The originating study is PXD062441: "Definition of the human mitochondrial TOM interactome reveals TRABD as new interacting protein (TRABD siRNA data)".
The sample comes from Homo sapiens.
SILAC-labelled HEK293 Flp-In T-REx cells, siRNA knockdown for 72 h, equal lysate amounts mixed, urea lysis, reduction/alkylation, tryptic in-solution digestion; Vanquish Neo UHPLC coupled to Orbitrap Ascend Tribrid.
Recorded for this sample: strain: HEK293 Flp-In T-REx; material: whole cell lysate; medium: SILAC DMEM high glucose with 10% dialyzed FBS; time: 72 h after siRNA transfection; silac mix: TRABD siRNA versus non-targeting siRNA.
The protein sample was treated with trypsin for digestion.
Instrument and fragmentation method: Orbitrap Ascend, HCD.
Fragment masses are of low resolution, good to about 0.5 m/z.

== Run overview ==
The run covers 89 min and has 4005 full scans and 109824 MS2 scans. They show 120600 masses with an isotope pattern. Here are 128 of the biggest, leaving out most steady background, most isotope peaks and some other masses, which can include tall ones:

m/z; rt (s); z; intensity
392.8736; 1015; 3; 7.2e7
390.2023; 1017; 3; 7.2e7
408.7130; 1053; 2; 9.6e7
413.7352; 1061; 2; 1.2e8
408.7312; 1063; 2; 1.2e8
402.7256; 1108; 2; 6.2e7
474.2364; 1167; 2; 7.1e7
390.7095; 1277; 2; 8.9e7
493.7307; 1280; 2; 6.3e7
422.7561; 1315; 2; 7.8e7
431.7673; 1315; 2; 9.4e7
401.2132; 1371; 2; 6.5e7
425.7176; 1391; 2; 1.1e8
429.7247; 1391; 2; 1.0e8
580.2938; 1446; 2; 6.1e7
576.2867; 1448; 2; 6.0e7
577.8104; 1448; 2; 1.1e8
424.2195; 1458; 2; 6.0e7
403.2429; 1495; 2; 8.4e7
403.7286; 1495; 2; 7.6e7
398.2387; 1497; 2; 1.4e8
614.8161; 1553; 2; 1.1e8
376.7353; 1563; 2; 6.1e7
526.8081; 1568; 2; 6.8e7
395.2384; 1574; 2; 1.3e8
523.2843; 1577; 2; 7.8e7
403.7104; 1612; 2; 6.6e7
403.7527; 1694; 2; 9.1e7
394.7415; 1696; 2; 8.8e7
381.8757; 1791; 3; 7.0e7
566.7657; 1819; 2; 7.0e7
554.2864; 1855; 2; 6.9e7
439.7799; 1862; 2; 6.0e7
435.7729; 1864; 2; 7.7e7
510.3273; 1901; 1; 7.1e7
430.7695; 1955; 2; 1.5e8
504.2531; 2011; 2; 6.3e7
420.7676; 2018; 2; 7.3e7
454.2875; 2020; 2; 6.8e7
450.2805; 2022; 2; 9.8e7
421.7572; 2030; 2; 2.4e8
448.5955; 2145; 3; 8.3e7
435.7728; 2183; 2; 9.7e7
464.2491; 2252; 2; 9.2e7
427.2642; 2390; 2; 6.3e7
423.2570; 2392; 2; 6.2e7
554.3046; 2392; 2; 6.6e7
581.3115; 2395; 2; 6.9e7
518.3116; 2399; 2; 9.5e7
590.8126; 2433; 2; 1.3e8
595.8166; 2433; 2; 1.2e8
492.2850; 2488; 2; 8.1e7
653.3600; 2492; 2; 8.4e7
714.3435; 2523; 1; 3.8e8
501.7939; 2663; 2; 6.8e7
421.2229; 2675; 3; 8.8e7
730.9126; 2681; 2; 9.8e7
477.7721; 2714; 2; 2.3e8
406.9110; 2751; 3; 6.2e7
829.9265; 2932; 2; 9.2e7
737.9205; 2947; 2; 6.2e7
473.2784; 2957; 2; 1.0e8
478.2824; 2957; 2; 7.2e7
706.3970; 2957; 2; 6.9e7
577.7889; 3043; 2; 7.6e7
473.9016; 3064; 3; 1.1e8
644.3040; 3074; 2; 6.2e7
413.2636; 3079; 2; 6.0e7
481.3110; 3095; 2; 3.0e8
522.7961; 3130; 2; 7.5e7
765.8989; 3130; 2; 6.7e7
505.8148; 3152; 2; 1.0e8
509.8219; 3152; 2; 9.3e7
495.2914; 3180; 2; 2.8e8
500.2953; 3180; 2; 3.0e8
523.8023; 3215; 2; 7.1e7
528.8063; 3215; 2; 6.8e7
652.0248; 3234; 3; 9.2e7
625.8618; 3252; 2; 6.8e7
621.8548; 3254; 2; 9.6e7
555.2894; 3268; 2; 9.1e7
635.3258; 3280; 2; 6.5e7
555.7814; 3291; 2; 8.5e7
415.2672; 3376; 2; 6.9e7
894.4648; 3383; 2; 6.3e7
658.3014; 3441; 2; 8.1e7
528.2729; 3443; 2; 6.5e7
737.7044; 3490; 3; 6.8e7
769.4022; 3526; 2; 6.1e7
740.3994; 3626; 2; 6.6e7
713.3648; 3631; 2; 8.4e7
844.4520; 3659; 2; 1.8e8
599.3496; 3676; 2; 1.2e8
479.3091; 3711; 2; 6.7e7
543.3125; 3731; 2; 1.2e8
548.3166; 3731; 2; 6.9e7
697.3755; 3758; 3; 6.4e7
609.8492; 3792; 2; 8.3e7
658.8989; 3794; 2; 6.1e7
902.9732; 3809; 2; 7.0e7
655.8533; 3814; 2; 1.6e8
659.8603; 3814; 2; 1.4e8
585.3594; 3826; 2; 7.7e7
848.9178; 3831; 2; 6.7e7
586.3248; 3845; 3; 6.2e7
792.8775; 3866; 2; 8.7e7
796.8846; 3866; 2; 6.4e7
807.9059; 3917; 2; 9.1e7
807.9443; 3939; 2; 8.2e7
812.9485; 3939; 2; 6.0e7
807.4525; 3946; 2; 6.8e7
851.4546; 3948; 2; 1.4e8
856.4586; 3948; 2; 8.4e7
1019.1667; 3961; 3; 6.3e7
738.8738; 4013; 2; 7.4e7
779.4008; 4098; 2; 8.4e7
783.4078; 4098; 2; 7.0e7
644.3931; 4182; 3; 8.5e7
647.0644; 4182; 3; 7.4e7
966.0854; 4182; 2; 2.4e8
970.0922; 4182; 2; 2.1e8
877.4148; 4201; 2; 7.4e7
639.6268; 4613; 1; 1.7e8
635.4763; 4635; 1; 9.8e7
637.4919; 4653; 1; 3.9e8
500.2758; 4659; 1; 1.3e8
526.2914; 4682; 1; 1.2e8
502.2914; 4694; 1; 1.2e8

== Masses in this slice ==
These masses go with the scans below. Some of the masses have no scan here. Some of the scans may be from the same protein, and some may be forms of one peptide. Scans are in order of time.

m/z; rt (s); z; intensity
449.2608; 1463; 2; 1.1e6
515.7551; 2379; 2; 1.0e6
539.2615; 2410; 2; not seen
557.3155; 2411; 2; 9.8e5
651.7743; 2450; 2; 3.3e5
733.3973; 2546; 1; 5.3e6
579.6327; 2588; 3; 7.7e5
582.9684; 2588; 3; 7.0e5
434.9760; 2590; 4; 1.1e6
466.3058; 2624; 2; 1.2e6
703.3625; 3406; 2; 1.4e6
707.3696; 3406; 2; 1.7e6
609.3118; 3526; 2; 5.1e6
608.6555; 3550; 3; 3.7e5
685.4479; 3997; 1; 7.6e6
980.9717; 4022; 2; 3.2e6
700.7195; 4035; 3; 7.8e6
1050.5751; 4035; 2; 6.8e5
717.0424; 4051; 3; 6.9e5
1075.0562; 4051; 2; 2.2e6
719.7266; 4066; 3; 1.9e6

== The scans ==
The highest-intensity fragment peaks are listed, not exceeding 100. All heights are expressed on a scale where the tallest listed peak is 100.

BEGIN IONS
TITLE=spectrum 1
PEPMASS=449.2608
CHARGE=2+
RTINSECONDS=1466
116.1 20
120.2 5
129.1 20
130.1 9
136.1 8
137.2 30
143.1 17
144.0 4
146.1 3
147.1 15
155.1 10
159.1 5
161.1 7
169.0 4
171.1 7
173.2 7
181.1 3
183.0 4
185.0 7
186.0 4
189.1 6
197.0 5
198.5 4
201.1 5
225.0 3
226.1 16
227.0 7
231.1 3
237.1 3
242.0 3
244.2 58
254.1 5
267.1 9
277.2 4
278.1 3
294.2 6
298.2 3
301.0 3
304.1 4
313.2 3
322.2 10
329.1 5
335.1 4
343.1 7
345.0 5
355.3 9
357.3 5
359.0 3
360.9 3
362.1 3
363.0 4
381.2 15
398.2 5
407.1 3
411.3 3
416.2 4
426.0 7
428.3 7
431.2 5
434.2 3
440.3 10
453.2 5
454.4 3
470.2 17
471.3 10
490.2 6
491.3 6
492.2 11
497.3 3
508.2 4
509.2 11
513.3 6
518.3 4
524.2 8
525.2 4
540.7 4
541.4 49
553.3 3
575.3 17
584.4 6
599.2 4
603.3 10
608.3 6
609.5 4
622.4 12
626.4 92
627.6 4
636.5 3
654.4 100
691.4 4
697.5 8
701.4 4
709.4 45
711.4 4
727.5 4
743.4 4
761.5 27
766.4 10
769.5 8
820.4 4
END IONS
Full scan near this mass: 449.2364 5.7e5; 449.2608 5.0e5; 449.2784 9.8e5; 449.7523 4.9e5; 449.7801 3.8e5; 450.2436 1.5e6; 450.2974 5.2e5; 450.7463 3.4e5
First choice: K[+8.0142]WGYTVK[+8.0142]
P(correct): 0.99
Protein: Ornithine aminotransferase, mitochondrial (OAT, P04181)
Assignments: 136.1 is imm(Y); 137.2 is y1-H2O; 155.1 is y1; 159.1 is imm(W); 254.1 is y2; 355.3 is y3; 381.2 is y6²⁺; 440.3 is precursor-H2O²⁺; 518.3 is y4; 575.3 is y5; 626.4 is b5-H2O; 627.6 is b5-H2O 13C; 761.5 is y6

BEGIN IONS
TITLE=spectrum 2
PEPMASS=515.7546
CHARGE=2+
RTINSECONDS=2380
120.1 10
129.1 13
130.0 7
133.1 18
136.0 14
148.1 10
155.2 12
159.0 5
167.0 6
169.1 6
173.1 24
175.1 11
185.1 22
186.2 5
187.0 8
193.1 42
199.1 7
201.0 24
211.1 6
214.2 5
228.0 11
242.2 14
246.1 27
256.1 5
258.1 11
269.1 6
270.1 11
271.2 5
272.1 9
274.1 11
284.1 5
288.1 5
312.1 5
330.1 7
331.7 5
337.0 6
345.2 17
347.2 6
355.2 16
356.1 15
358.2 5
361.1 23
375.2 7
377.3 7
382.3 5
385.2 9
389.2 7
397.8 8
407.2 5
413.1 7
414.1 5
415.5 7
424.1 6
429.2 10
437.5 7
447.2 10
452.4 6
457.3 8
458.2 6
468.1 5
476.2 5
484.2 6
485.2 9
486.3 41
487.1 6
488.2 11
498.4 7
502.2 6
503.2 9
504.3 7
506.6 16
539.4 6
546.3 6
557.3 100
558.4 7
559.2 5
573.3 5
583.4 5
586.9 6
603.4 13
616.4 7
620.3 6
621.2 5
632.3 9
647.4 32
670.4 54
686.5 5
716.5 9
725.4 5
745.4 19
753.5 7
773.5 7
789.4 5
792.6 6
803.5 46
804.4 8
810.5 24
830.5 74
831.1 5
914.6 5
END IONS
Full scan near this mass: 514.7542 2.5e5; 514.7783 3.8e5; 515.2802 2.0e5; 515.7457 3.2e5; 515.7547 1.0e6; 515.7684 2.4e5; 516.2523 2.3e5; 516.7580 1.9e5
First choice: AEC[+57.0215]LAMLGR[+10.0083]
P(correct): 0.99
Protein: DnaJ homolog subfamily C member 7 (DNAJC7, Q99615)
Assignments: 173.1 is a2; 185.1 is y1; 201.0 is b2; 242.2 is y2; 355.2 is y3; 361.1 is b3; 486.3 is y4; 557.3 is y5; 558.4 is y5 13C; 670.4 is y6; 789.4 is b7; 830.5 is y7

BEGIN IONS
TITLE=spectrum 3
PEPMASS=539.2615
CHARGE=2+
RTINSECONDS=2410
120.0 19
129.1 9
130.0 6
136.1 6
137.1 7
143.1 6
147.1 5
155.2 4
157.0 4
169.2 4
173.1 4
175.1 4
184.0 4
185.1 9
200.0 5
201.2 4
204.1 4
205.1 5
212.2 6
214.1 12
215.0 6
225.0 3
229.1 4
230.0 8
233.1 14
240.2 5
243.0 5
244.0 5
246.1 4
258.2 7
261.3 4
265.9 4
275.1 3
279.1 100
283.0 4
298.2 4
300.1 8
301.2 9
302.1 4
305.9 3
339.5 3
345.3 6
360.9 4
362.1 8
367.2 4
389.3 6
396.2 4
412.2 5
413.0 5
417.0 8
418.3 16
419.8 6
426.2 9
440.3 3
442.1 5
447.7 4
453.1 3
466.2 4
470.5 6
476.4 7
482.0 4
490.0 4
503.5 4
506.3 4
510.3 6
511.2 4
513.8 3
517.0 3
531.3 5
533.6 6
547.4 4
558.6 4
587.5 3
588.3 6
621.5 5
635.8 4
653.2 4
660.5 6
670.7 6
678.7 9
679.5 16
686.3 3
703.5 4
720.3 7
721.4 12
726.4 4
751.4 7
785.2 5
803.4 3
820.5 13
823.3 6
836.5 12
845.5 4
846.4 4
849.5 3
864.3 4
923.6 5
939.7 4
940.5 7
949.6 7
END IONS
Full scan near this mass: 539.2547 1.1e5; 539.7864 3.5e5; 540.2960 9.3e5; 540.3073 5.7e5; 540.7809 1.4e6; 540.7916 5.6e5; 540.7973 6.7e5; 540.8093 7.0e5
First choice: [+57.0215]-AEC[+57.0215]LAMLGR
P(correct): 0.40
Protein: DnaJ homolog subfamily C member 7 (DNAJC7, Q99615), if the peptide is right
Assignments: 129.1 is b1; 240.2 is b2-H2O; 258.2 is b2; 345.3 is y3; 418.3 is b3; 476.4 is y4; 531.3 is b4; 547.4 is y5; 660.5 is y6; 820.5 is y7; 949.6 is y8

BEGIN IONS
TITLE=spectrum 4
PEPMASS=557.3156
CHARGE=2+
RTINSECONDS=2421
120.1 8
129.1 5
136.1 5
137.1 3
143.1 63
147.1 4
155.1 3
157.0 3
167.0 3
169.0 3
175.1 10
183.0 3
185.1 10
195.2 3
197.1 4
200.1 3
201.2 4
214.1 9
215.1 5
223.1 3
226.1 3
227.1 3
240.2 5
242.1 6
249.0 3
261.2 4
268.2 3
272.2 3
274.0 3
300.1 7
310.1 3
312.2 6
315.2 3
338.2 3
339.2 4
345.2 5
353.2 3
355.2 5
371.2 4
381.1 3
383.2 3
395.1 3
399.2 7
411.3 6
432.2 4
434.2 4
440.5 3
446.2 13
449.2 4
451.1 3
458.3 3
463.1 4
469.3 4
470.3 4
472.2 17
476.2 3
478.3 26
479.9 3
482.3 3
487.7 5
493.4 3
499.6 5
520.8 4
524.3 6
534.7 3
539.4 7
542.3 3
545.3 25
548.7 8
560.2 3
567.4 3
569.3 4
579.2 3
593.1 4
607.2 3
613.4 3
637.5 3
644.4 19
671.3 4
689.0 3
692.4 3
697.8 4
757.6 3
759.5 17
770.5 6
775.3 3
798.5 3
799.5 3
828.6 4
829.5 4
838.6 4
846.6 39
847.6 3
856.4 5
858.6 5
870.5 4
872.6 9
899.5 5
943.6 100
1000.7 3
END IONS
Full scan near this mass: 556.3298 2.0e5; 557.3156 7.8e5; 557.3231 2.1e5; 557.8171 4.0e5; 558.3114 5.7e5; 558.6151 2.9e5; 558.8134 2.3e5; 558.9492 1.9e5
First choice: [+57.0215]-LPSDVVTAVR
P(correct): 0.85
Protein: Ornithine aminotransferase, mitochondrial (OAT, P04181)
Assignments: 143.1 is a1; 175.1 is y1; 240.2 is a2; 268.2 is b2; 345.2 is y3; 355.2 is b3; 446.2 is y4; 470.3 is b4; 472.2 is y9²⁺; 545.3 is y5; 569.3 is b5; 644.4 is y6; 759.5 is y7; 846.6 is y8; 847.6 is y8 13C; 943.6 is y9

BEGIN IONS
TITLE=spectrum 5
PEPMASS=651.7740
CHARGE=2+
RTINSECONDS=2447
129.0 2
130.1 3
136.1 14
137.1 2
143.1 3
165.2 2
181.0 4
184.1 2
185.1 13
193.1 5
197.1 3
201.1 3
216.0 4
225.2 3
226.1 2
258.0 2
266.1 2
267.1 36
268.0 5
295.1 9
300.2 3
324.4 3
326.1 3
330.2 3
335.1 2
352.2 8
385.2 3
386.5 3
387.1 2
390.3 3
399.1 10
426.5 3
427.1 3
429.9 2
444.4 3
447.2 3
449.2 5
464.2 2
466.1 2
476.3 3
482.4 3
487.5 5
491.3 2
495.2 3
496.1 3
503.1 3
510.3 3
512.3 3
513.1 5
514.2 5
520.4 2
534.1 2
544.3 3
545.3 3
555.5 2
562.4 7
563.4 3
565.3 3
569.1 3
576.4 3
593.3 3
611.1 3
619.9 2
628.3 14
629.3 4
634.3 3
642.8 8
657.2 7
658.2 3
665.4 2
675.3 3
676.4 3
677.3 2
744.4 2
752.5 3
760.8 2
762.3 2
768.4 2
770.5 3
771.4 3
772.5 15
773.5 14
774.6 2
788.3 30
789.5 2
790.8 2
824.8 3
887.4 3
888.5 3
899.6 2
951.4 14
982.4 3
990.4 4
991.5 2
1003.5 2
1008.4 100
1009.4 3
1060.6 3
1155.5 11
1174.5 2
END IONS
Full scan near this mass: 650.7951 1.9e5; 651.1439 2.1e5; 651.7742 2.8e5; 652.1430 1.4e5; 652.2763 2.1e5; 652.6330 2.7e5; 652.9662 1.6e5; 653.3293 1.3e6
First choice: FFGYC[+57.0215]NDVDR[+10.0083]
P(correct): 0.99
Protein: COX assembly mitochondrial protein 2 homolog (CMC2, Q9NRP2)
Assignments: 136.1 is imm(Y); 185.1 is y1; 267.1 is a2; 295.1 is b2; 300.2 is y2; 352.2 is b3; 399.1 is y3; 514.2 is y4; 628.3 is y5; 629.3 is y5 13C; 657.2 is b5-H2O; 658.2 is b5-H2O 13C; 675.3 is b5; 788.3 is y6; 789.5 is y6 13C; 951.4 is y7; 990.4 is y8-H2O; 1003.5 is b8; 1008.4 is y8; 1009.4 is y8 13C; 1155.5 is y9

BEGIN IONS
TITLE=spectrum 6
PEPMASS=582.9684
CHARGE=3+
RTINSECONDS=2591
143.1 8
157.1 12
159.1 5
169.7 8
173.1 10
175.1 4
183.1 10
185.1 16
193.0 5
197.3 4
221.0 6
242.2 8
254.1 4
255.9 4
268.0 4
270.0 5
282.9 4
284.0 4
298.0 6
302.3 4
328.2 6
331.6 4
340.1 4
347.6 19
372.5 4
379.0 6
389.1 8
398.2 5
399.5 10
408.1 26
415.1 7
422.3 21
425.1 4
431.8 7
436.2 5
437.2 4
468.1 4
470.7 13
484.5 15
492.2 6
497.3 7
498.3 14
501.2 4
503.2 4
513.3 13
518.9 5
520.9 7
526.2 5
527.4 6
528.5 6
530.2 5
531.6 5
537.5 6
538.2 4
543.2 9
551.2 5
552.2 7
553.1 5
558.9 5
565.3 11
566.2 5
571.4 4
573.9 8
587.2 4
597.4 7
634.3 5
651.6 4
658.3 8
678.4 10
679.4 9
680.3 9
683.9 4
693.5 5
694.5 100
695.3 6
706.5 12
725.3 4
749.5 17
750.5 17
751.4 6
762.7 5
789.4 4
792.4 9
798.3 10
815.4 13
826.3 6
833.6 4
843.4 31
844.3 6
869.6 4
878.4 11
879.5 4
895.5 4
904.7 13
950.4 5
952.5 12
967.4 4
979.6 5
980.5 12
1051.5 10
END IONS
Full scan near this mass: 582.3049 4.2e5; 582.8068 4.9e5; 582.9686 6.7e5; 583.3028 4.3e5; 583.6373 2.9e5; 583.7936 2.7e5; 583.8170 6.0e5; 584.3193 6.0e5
First choice: YGAHNYHPLPVALER[+10.0083]
P(correct): 0.99
Protein: Ornithine aminotransferase, mitochondrial (OAT, P04181)
Assignments: 185.1 is y1; 422.3 is b7²⁺; 470.7 is b8²⁺; 498.3 is y4; 526.2 is b5-NH3; 527.4 is b9²⁺; 543.2 is b5; 597.4 is y5; 694.5 is y6; 695.3 is y6 13C; 706.5 is b6; 792.4 is y14²⁺; 843.4 is b7; 844.3 is b7 13C; 904.7 is y8

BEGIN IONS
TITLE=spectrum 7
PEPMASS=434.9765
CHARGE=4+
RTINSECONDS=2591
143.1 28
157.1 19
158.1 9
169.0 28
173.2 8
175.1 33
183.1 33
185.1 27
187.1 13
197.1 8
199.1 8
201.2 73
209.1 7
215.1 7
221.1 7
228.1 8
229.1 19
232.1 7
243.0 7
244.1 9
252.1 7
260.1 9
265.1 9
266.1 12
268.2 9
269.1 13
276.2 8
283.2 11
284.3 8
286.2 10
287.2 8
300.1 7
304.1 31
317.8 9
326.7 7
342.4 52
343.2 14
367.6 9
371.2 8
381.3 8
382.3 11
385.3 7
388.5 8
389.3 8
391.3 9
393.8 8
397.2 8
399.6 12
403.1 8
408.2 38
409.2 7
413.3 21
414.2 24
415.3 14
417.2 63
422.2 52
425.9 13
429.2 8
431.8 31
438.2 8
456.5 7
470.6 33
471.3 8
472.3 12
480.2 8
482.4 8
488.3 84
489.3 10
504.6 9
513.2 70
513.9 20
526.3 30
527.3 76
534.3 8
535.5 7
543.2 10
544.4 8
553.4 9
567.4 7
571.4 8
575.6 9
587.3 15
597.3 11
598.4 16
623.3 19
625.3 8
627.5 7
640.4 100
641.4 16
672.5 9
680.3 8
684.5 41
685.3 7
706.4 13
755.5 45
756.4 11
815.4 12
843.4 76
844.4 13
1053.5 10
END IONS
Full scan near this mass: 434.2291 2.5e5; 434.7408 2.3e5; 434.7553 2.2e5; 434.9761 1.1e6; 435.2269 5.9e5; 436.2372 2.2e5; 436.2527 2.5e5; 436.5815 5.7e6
Against scan 6, the neutral mass is about 10.01 Da lighter. Recurring here: that scan's b5, b6, b7, b7²⁺, b8²⁺ and b9²⁺. Shifted by that mass: that scan's y1 to 175.1, y4 to 488.3, y5 to 587.3, y6 to 684.5.
First choice: YGAHNYHPLPVALER
P(correct): 0.99
Protein: Ornithine aminotransferase, mitochondrial (OAT, P04181)
Assignments: 175.1 is y1; 209.1 is y3²⁺; 215.1 is b4²⁺; 221.1 is b2; 286.2 is y2-H2O; 304.1 is y2; 413.3 is b7-H2O²⁺; 417.2 is y3; 422.2 is b7²⁺; 429.2 is b4; 470.6 is b8²⁺; 488.3 is y4; 489.3 is y4 13C; 527.3 is b9²⁺; 543.2 is b5; 587.3 is y5; 625.3 is b11²⁺; 684.5 is y6; 685.3 is y6 13C; 706.4 is b6; 843.4 is b7; 844.4 is b7 13C; 1053.5 is b9

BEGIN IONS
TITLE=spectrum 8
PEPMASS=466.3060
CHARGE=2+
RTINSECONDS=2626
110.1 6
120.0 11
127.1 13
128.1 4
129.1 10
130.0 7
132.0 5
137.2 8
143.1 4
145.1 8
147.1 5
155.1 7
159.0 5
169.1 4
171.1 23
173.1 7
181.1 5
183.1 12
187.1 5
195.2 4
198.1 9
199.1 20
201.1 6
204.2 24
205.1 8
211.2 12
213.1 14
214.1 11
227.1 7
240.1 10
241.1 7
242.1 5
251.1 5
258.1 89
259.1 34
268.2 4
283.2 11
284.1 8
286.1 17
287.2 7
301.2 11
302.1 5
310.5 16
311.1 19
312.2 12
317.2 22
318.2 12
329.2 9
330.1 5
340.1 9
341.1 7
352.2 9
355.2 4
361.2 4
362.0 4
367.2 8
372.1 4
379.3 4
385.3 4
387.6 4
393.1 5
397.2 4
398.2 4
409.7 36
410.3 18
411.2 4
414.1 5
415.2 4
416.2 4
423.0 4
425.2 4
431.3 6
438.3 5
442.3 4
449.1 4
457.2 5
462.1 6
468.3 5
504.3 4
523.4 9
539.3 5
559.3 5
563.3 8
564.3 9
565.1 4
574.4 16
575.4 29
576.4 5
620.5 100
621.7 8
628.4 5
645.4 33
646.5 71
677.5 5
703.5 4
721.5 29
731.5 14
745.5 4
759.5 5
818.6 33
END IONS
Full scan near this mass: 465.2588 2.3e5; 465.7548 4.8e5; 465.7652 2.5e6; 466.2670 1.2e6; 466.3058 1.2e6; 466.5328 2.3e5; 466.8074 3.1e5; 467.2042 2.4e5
First choice: IPTPIVGVK[+8.0142]
P(correct): 0.99
Protein: Poly(A) polymerase alpha (PAPOLA, P51003)
Assignments: 137.2 is y1-H2O; 183.1 is a2; 211.2 is b2; 311.1 is y3 or y6²⁺; 312.2 is b3; 409.7 is y8²⁺; 410.3 is y4; 411.2 is y4 13C; 504.3 is b5-H2O; 523.4 is y5; 620.5 is y6; 621.7 is y6 13C; 703.5 is y7-H2O; 721.5 is y7; 759.5 is b8-H2O; 818.6 is y8

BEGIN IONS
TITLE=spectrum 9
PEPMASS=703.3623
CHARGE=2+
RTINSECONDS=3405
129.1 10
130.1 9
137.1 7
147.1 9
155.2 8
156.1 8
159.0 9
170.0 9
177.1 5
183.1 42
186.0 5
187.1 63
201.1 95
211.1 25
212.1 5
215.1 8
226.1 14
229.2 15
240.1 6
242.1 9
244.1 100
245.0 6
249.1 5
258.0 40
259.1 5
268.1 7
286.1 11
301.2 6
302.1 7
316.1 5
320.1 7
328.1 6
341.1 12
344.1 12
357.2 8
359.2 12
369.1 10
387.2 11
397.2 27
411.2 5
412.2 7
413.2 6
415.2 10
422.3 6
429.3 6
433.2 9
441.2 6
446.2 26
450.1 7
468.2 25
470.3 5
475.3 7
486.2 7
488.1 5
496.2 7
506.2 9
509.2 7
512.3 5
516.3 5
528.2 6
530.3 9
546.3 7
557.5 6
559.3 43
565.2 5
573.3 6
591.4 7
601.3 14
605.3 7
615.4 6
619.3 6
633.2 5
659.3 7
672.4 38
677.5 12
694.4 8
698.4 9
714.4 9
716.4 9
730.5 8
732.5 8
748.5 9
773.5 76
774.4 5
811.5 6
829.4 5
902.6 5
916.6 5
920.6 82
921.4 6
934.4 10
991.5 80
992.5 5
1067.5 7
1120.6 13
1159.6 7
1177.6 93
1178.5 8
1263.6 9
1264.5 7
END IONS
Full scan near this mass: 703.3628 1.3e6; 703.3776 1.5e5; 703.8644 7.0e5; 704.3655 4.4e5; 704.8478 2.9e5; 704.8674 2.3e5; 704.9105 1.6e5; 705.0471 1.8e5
First choice: EVGEAFTILSDPK
P(correct): 0.99
Protein: DnaJ homolog subfamily C member 7 (DNAJC7, Q99615)
Assignments: 129.1 is y1-H2O; 147.1 is y1; 201.1 is a2; 211.1 is b2-H2O; 226.1 is y2-H2O; 229.2 is b2; 244.1 is y2; 258.0 is a3; 268.1 is b3-H2O; 286.1 is b3; 341.1 is y3-H2O; 359.2 is y3; 387.2 is a4 or y7²⁺; 397.2 is b4-H2O; 415.2 is b4; 429.3 is y4-NH3; 446.2 is y4; 468.2 is b5-H2O; 486.2 is b5; 559.3 is y5; 605.3 is a6; 615.4 is b6-H2O; 633.2 is b6; 672.4 is y6; 694.4 is precursor-H2O²⁺; 716.4 is b7-H2O; 773.5 is y7; 774.4 is y7 13C; 829.4 is b8-H2O; 902.6 is y8-H2O; 920.6 is y8; 921.4 is y8 13C; 991.5 is y9; 992.5 is y9 13C; 1120.6 is y10; 1159.6 is y11-H2O; 1177.6 is y11; 1178.5 is y11 13C

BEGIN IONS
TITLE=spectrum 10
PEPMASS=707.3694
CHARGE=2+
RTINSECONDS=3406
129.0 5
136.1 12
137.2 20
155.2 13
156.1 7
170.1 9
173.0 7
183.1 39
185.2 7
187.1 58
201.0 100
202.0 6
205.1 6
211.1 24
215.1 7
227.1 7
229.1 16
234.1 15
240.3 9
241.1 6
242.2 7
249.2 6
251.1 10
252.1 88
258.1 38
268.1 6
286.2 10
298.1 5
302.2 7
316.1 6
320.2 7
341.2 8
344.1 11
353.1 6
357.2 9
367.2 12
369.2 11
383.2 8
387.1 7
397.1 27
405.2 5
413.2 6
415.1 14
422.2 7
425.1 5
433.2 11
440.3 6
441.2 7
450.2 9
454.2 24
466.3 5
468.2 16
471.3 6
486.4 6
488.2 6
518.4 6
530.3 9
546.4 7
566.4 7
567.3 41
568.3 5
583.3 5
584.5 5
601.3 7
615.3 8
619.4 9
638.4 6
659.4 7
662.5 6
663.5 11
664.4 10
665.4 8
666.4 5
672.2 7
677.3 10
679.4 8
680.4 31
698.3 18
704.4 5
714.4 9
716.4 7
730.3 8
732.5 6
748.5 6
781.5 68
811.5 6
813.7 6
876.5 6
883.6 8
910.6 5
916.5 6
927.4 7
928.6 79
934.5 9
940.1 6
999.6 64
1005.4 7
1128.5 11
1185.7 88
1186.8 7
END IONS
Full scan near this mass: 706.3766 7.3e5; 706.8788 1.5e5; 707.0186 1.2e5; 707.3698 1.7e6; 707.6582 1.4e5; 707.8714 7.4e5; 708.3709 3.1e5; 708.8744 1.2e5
Relative to scan 9, this peptide measures about 8.01 Da heavier. Shared peaks include scan 9's b2, b3, b4 and b5. Moved by the same mass: scan 9's y1 to 155.2, y2 to 252.1, y3 to 367.2, y4 to 454.2, y5 to 567.3.
First choice: EVGEAFTILSDPK[+8.0142]
P(correct): 0.99
Protein: DnaJ homolog subfamily C member 7 (DNAJC7, Q99615)
Assignments: 137.2 is y1-H2O; 155.2 is y1; 201.0 is a2; 211.1 is b2-H2O; 229.1 is b2; 234.1 is y2-H2O; 252.1 is y2; 258.1 is a3; 268.1 is b3-H2O; 286.2 is b3; 367.2 is y3; 387.1 is a4; 397.1 is b4-H2O; 415.1 is b4; 454.2 is y4; 468.2 is b5-H2O; 486.4 is b5; 567.3 is y5; 568.3 is y5 13C; 615.3 is b6-H2O; 662.5 is y6-H2O; 663.5 is y6-NH3; 680.4 is y6; 698.3 is precursor-H2O²⁺; 716.4 is b7-H2O; 781.5 is y7; 910.6 is y8-H2O; 928.6 is y8; 999.6 is y9; 1128.5 is y10; 1185.7 is y11; 1186.8 is y11 13C

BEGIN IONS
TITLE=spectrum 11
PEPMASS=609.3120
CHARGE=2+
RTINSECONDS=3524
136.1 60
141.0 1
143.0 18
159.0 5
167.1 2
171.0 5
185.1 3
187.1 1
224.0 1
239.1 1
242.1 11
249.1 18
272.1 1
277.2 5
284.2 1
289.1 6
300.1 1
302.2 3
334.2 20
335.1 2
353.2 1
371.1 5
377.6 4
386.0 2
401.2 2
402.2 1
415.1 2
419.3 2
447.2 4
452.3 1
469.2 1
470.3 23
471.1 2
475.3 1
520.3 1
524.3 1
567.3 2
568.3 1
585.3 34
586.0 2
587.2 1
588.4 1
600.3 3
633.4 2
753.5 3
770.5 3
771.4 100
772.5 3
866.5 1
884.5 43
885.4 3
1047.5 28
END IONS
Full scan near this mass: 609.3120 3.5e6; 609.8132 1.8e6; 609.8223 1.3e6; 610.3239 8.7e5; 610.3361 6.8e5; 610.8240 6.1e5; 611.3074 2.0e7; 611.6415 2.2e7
First choice: GIYLWDVEGR[+10.0083]
P(correct): 0.99
Protein: Ornithine aminotransferase, mitochondrial (OAT, P04181)
Assignments: 136.1 is imm(Y); 143.0 is a2; 159.0 is imm(W); 171.0 is b2; 185.1 is y1; 242.1 is y2; 334.2 is b3; 371.1 is y3; 419.3 is a4; 447.2 is b4; 470.3 is y4; 471.1 is y4 13C; 585.3 is y5; 600.3 is precursor-H2O²⁺; 633.4 is b5; 753.5 is y6-H2O; 771.4 is y6; 772.5 is y6 13C; 884.5 is y7; 885.4 is y7 13C; 1047.5 is y8

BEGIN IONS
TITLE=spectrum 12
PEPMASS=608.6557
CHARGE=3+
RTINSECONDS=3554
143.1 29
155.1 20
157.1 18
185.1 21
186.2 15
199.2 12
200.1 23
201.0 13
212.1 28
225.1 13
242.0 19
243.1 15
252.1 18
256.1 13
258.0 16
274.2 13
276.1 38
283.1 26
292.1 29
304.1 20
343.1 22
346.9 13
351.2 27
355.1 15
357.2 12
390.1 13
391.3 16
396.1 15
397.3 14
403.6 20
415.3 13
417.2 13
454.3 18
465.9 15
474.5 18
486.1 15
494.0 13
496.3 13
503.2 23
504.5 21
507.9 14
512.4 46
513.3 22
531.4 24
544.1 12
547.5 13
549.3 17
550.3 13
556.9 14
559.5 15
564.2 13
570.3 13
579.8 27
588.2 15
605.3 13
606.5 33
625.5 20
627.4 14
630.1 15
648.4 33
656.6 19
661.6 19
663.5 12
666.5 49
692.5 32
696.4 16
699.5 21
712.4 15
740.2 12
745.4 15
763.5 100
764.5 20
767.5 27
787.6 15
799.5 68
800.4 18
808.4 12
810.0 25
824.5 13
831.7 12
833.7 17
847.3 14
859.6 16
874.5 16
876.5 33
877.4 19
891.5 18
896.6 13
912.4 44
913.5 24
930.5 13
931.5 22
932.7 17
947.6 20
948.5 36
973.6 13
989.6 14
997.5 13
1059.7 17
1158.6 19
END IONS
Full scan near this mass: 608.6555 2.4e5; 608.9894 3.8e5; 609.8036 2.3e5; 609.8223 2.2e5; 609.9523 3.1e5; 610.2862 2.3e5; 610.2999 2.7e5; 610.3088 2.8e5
First choice: TC[+57.0215]QLYPNAIASTLVHK[+8.0142]
P(correct): 0.99
Protein: Poly(A) polymerase alpha (PAPOLA, P51003)
Assignments: 155.1 is y1; 292.1 is y2; 390.1 is b3; 391.3 is y3; 474.5 is y9²⁺; 503.2 is b4; 504.5 is y4; 531.4 is y10²⁺ or b9²⁺; 579.8 is y11²⁺; 605.3 is y5; 648.4 is b5-H2O; 666.5 is b5; 692.5 is y6; 745.4 is b6-H2O or y7-H2O; 763.5 is y7; 764.5 is y7 13C; 876.5 is y8; 947.6 is y9; 948.5 is b8; 1158.6 is y11

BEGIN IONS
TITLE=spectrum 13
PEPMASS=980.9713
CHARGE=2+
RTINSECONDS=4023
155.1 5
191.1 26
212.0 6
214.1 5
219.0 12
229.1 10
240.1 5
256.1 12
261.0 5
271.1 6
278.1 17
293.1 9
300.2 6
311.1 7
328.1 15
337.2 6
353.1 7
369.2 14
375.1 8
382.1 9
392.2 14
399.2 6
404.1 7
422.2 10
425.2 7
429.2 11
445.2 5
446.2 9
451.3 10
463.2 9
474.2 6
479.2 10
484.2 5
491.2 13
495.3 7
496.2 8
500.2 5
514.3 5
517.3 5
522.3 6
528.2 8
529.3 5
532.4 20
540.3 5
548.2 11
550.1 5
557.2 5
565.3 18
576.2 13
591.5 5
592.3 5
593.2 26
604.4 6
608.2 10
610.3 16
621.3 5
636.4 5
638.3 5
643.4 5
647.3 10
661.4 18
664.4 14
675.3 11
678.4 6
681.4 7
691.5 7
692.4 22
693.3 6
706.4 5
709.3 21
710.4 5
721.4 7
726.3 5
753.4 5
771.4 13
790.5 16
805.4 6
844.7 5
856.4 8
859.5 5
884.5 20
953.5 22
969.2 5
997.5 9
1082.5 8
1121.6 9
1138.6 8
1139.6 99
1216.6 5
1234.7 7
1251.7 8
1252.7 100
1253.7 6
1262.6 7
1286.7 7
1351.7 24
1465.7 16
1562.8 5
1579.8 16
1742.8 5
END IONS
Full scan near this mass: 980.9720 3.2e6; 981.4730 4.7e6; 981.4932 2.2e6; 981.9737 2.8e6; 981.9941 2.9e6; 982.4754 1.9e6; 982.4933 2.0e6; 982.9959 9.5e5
First choice: AFYNNVLGEYEEYITK[+8.0142]
P(correct): 0.99
Protein: Ornithine aminotransferase, mitochondrial (OAT, P04181)
Assignments: 155.1 is y1; 191.1 is a2; 219.0 is b2; 256.1 is y2; 369.2 is y3; 382.1 is b3; 479.2 is b4-NH3; 496.2 is b4; 514.3 is y4-H2O; 532.4 is y4; 592.3 is b5-H2O; 593.2 is b5-NH3; 610.3 is b5; 643.4 is y5-H2O; 661.4 is y5; 681.4 is a6; 691.5 is b6-H2O; 692.4 is b6-NH3; 693.3 is b6-NH3 13C; 709.3 is b6; 710.4 is b6 13C; 790.5 is y6; 805.4 is b7-NH3; 953.5 is y7; 1082.5 is y8; 1121.6 is y9-H2O; 1139.6 is y9; 1234.7 is y10-H2O; 1252.7 is y10; 1253.7 is y10 13C; 1351.7 is y11; 1465.7 is y12; 1562.8 is y13-NH3; 1579.8 is y13; 1742.8 is y14

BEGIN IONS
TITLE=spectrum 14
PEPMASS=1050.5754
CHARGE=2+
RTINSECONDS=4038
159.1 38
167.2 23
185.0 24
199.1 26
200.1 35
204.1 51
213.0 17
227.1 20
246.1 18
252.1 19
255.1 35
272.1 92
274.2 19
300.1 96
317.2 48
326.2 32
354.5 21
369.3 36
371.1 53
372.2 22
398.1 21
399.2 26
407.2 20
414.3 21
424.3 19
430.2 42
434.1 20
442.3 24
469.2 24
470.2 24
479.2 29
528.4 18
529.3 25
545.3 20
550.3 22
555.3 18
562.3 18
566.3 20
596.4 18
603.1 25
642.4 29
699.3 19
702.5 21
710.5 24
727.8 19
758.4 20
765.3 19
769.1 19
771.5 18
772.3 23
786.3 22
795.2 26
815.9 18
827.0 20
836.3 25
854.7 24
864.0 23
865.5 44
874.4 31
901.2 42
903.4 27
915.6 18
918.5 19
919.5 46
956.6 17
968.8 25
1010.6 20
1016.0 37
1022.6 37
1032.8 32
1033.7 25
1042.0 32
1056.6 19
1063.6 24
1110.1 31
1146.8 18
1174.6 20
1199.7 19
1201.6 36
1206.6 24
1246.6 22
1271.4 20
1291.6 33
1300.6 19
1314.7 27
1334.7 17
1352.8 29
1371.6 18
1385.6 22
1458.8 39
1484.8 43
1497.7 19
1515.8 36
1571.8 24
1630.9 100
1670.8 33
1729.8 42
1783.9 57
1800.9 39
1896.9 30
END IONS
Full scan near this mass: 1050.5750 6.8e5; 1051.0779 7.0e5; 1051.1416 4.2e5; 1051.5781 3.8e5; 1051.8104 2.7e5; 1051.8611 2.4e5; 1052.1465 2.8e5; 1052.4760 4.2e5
First choice: WLAVDYENVRPDIVLLGK
P(correct): 0.99
Protein: Ornithine aminotransferase, mitochondrial (OAT, P04181)
Assignments: 204.1 is y2; 272.1 is a2; 300.1 is b2; 317.2 is y3; 371.1 is b3; 430.2 is y4; 442.3 is a4; 470.2 is b4; 529.3 is y5; 555.3 is y10²⁺; 642.4 is y6; 758.4 is y13²⁺; 815.9 is y14²⁺; 865.5 is y15²⁺; 901.2 is y16²⁺; 1010.6 is y9; 1042.0 is precursor-H2O²⁺; 1246.6 is b10; 1334.7 is y12-H2O; 1352.8 is y12; 1458.8 is b12; 1497.7 is y13-H2O; 1515.8 is y13; 1571.8 is b13; 1630.9 is y14; 1670.8 is b14; 1729.8 is y15; 1783.9 is b15; 1800.9 is y16; 1896.9 is b16

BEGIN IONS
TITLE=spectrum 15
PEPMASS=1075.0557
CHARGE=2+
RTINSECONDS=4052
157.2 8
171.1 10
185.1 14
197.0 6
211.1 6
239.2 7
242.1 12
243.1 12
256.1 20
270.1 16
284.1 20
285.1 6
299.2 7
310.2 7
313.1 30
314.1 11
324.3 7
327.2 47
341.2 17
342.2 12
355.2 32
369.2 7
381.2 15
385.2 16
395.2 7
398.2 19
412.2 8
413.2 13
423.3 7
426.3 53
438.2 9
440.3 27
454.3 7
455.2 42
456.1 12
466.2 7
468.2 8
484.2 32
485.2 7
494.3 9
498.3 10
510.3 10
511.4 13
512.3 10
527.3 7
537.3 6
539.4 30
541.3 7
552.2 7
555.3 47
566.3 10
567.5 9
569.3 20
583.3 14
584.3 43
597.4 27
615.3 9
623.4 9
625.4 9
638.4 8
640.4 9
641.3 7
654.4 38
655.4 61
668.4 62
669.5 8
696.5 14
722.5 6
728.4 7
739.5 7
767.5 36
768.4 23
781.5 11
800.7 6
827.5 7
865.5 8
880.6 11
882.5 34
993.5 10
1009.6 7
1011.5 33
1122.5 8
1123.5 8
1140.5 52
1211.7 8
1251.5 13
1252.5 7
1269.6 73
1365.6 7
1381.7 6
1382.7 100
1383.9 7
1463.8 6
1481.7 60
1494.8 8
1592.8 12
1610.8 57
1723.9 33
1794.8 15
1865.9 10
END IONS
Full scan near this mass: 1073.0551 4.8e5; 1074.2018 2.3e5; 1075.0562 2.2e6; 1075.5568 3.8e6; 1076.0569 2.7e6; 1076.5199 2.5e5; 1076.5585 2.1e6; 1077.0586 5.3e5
First choice: VAIAALEVLEEENLAENADK[+8.0142]
P(correct): 0.99
Protein: Ornithine aminotransferase, mitochondrial (OAT, P04181)
Assignments: 171.1 is b2; 256.1 is a3; 270.1 is y2; 284.1 is b3; 324.3 is y3-NH3; 341.2 is y3; 355.2 is b4; 398.2 is a5; 426.3 is b5; 438.2 is y4-NH3; 455.2 is y4; 456.1 is y4 13C; 511.4 is a6; 539.4 is b6; 566.3 is y5-H2O; 584.3 is y5; 638.4 is y6-NH3; 640.4 is a7; 655.4 is y6; 668.4 is b7; 669.5 is b7 13C; 739.5 is a8; 767.5 is b8; 768.4 is y7; 865.5 is y8-NH3; 880.6 is b9; 882.5 is y8; 993.5 is y9-H2O; 1009.6 is b10; 1011.5 is y9; 1122.5 is y10-H2O; 1140.5 is y10; 1251.5 is y11-H2O; 1269.6 is y11; 1365.6 is y12-NH3; 1381.7 is b13; 1382.7 is y12; 1383.9 is y12 13C; 1463.8 is y13-H2O; 1481.7 is y13; 1494.8 is b14; 1592.8 is y14-H2O; 1610.8 is y14; 1723.9 is y15; 1794.8 is y16; 1865.9 is y17

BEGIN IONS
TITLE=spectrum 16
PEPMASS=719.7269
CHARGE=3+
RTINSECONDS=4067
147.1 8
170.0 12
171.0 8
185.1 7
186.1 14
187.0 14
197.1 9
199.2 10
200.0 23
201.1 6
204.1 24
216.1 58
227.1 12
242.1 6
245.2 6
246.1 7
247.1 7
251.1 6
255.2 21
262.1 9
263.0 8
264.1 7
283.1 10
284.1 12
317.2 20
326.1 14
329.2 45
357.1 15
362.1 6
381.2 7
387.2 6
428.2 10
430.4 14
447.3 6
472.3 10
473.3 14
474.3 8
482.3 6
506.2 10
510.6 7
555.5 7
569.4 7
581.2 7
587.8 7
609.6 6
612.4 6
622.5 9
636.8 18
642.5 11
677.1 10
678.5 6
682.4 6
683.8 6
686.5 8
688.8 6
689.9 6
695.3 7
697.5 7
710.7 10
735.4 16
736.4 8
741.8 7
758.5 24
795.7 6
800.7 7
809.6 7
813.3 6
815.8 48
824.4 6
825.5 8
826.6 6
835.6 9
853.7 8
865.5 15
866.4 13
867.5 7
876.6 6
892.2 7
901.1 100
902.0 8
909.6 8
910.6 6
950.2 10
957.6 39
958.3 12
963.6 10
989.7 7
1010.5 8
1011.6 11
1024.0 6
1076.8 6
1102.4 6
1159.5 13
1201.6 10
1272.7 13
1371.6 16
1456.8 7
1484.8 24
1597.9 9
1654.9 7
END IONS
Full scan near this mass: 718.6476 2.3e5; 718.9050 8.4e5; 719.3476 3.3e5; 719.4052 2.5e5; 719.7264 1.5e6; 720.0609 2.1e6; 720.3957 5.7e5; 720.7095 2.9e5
Compared with scan 14, this peptide measures about 57.02 Da heavier. Recurring here: that scan's y3, y4, y6, y9, y10²⁺, y14²⁺, y15²⁺ and y16²⁺. Shifted by that mass: scan 14's b2 to 357.1, b3 to 428.2.
First choice: [+57.0215]-WLAVDYENVRPDIVLLGK
P(correct): 0.85
Protein: Ornithine aminotransferase, mitochondrial (OAT, P04181)
Assignments: 147.1 is y1; 186.1 is y2-H2O; 187.0 is y2-NH3; 204.1 is y2; 216.1 is a1; 317.2 is y3; 329.2 is a2; 357.1 is b2; 428.2 is b3; 430.4 is y4; 506.2 is y13³⁺ or y9²⁺; 555.5 is y10²⁺; 612.4 is y11²⁺; 642.5 is y6; 677.1 is y12²⁺; 758.5 is b12²⁺ or y13²⁺; 815.8 is y14²⁺; 865.5 is y15²⁺; 901.1 is y16²⁺; 957.6 is y17²⁺; 1010.5 is y9

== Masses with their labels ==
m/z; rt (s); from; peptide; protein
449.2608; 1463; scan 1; K[+8.0142]WGYTVK[+8.0142]; OAT
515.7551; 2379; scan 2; AEC[+57.0215]LAMLGR[+10.0083]; DNAJC7
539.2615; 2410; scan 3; [+57.0215]-AEC[+57.0215]LAMLGR (only a guess); DNAJC7, if the peptide is right
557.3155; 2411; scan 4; [+57.0215]-LPSDVVTAVR; OAT
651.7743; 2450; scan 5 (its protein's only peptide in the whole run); FFGYC[+57.0215]NDVDR[+10.0083]; CMC2 (rests on one peptide)
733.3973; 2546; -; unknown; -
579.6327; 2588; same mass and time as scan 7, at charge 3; YGAHNYHPLPVALER; OAT
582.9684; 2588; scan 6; YGAHNYHPLPVALER[+10.0083]; OAT
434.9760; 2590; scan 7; YGAHNYHPLPVALER; OAT
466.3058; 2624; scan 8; IPTPIVGVK[+8.0142]; PAPOLA
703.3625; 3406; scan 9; EVGEAFTILSDPK; DNAJC7
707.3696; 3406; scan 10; EVGEAFTILSDPK[+8.0142]; DNAJC7
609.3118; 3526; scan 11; GIYLWDVEGR[+10.0083]; OAT
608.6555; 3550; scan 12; TC[+57.0215]QLYPNAIASTLVHK[+8.0142]; PAPOLA
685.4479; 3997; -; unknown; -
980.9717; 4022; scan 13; AFYNNVLGEYEEYITK[+8.0142]; OAT
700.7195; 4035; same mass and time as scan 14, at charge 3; WLAVDYENVRPDIVLLGK; OAT
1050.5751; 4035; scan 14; WLAVDYENVRPDIVLLGK; OAT
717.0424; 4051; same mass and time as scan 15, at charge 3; VAIAALEVLEEENLAENADK[+8.0142]; OAT
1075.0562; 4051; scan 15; VAIAALEVLEEENLAENADK[+8.0142]; OAT
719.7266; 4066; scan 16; [+57.0215]-WLAVDYENVRPDIVLLGK; OAT

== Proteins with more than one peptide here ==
- Scans 1, 4, 6, 7, 11, 13, 14, 15 and 16: 7 peptides of Ornithine aminotransferase, mitochondrial (OAT, P04181). These scans cover residues 50-64, 67-76, 114-129, 155-161, 275-292, 332-351 and 363-372 of its 439 residues.
- Scans 2, 9 and 10: 2 peptides of DnaJ homolog subfamily C member 7 (DNAJC7, Q99615). These scans cover residues 183-191 and 430-442 of its 494 residues. Scan 3 may belong here too.
- Scans 8 and 12: 2 peptides of Poly(A) polymerase alpha (PAPOLA, P51003). These scans cover residues 256-271 and 642-650 of its 745 residues.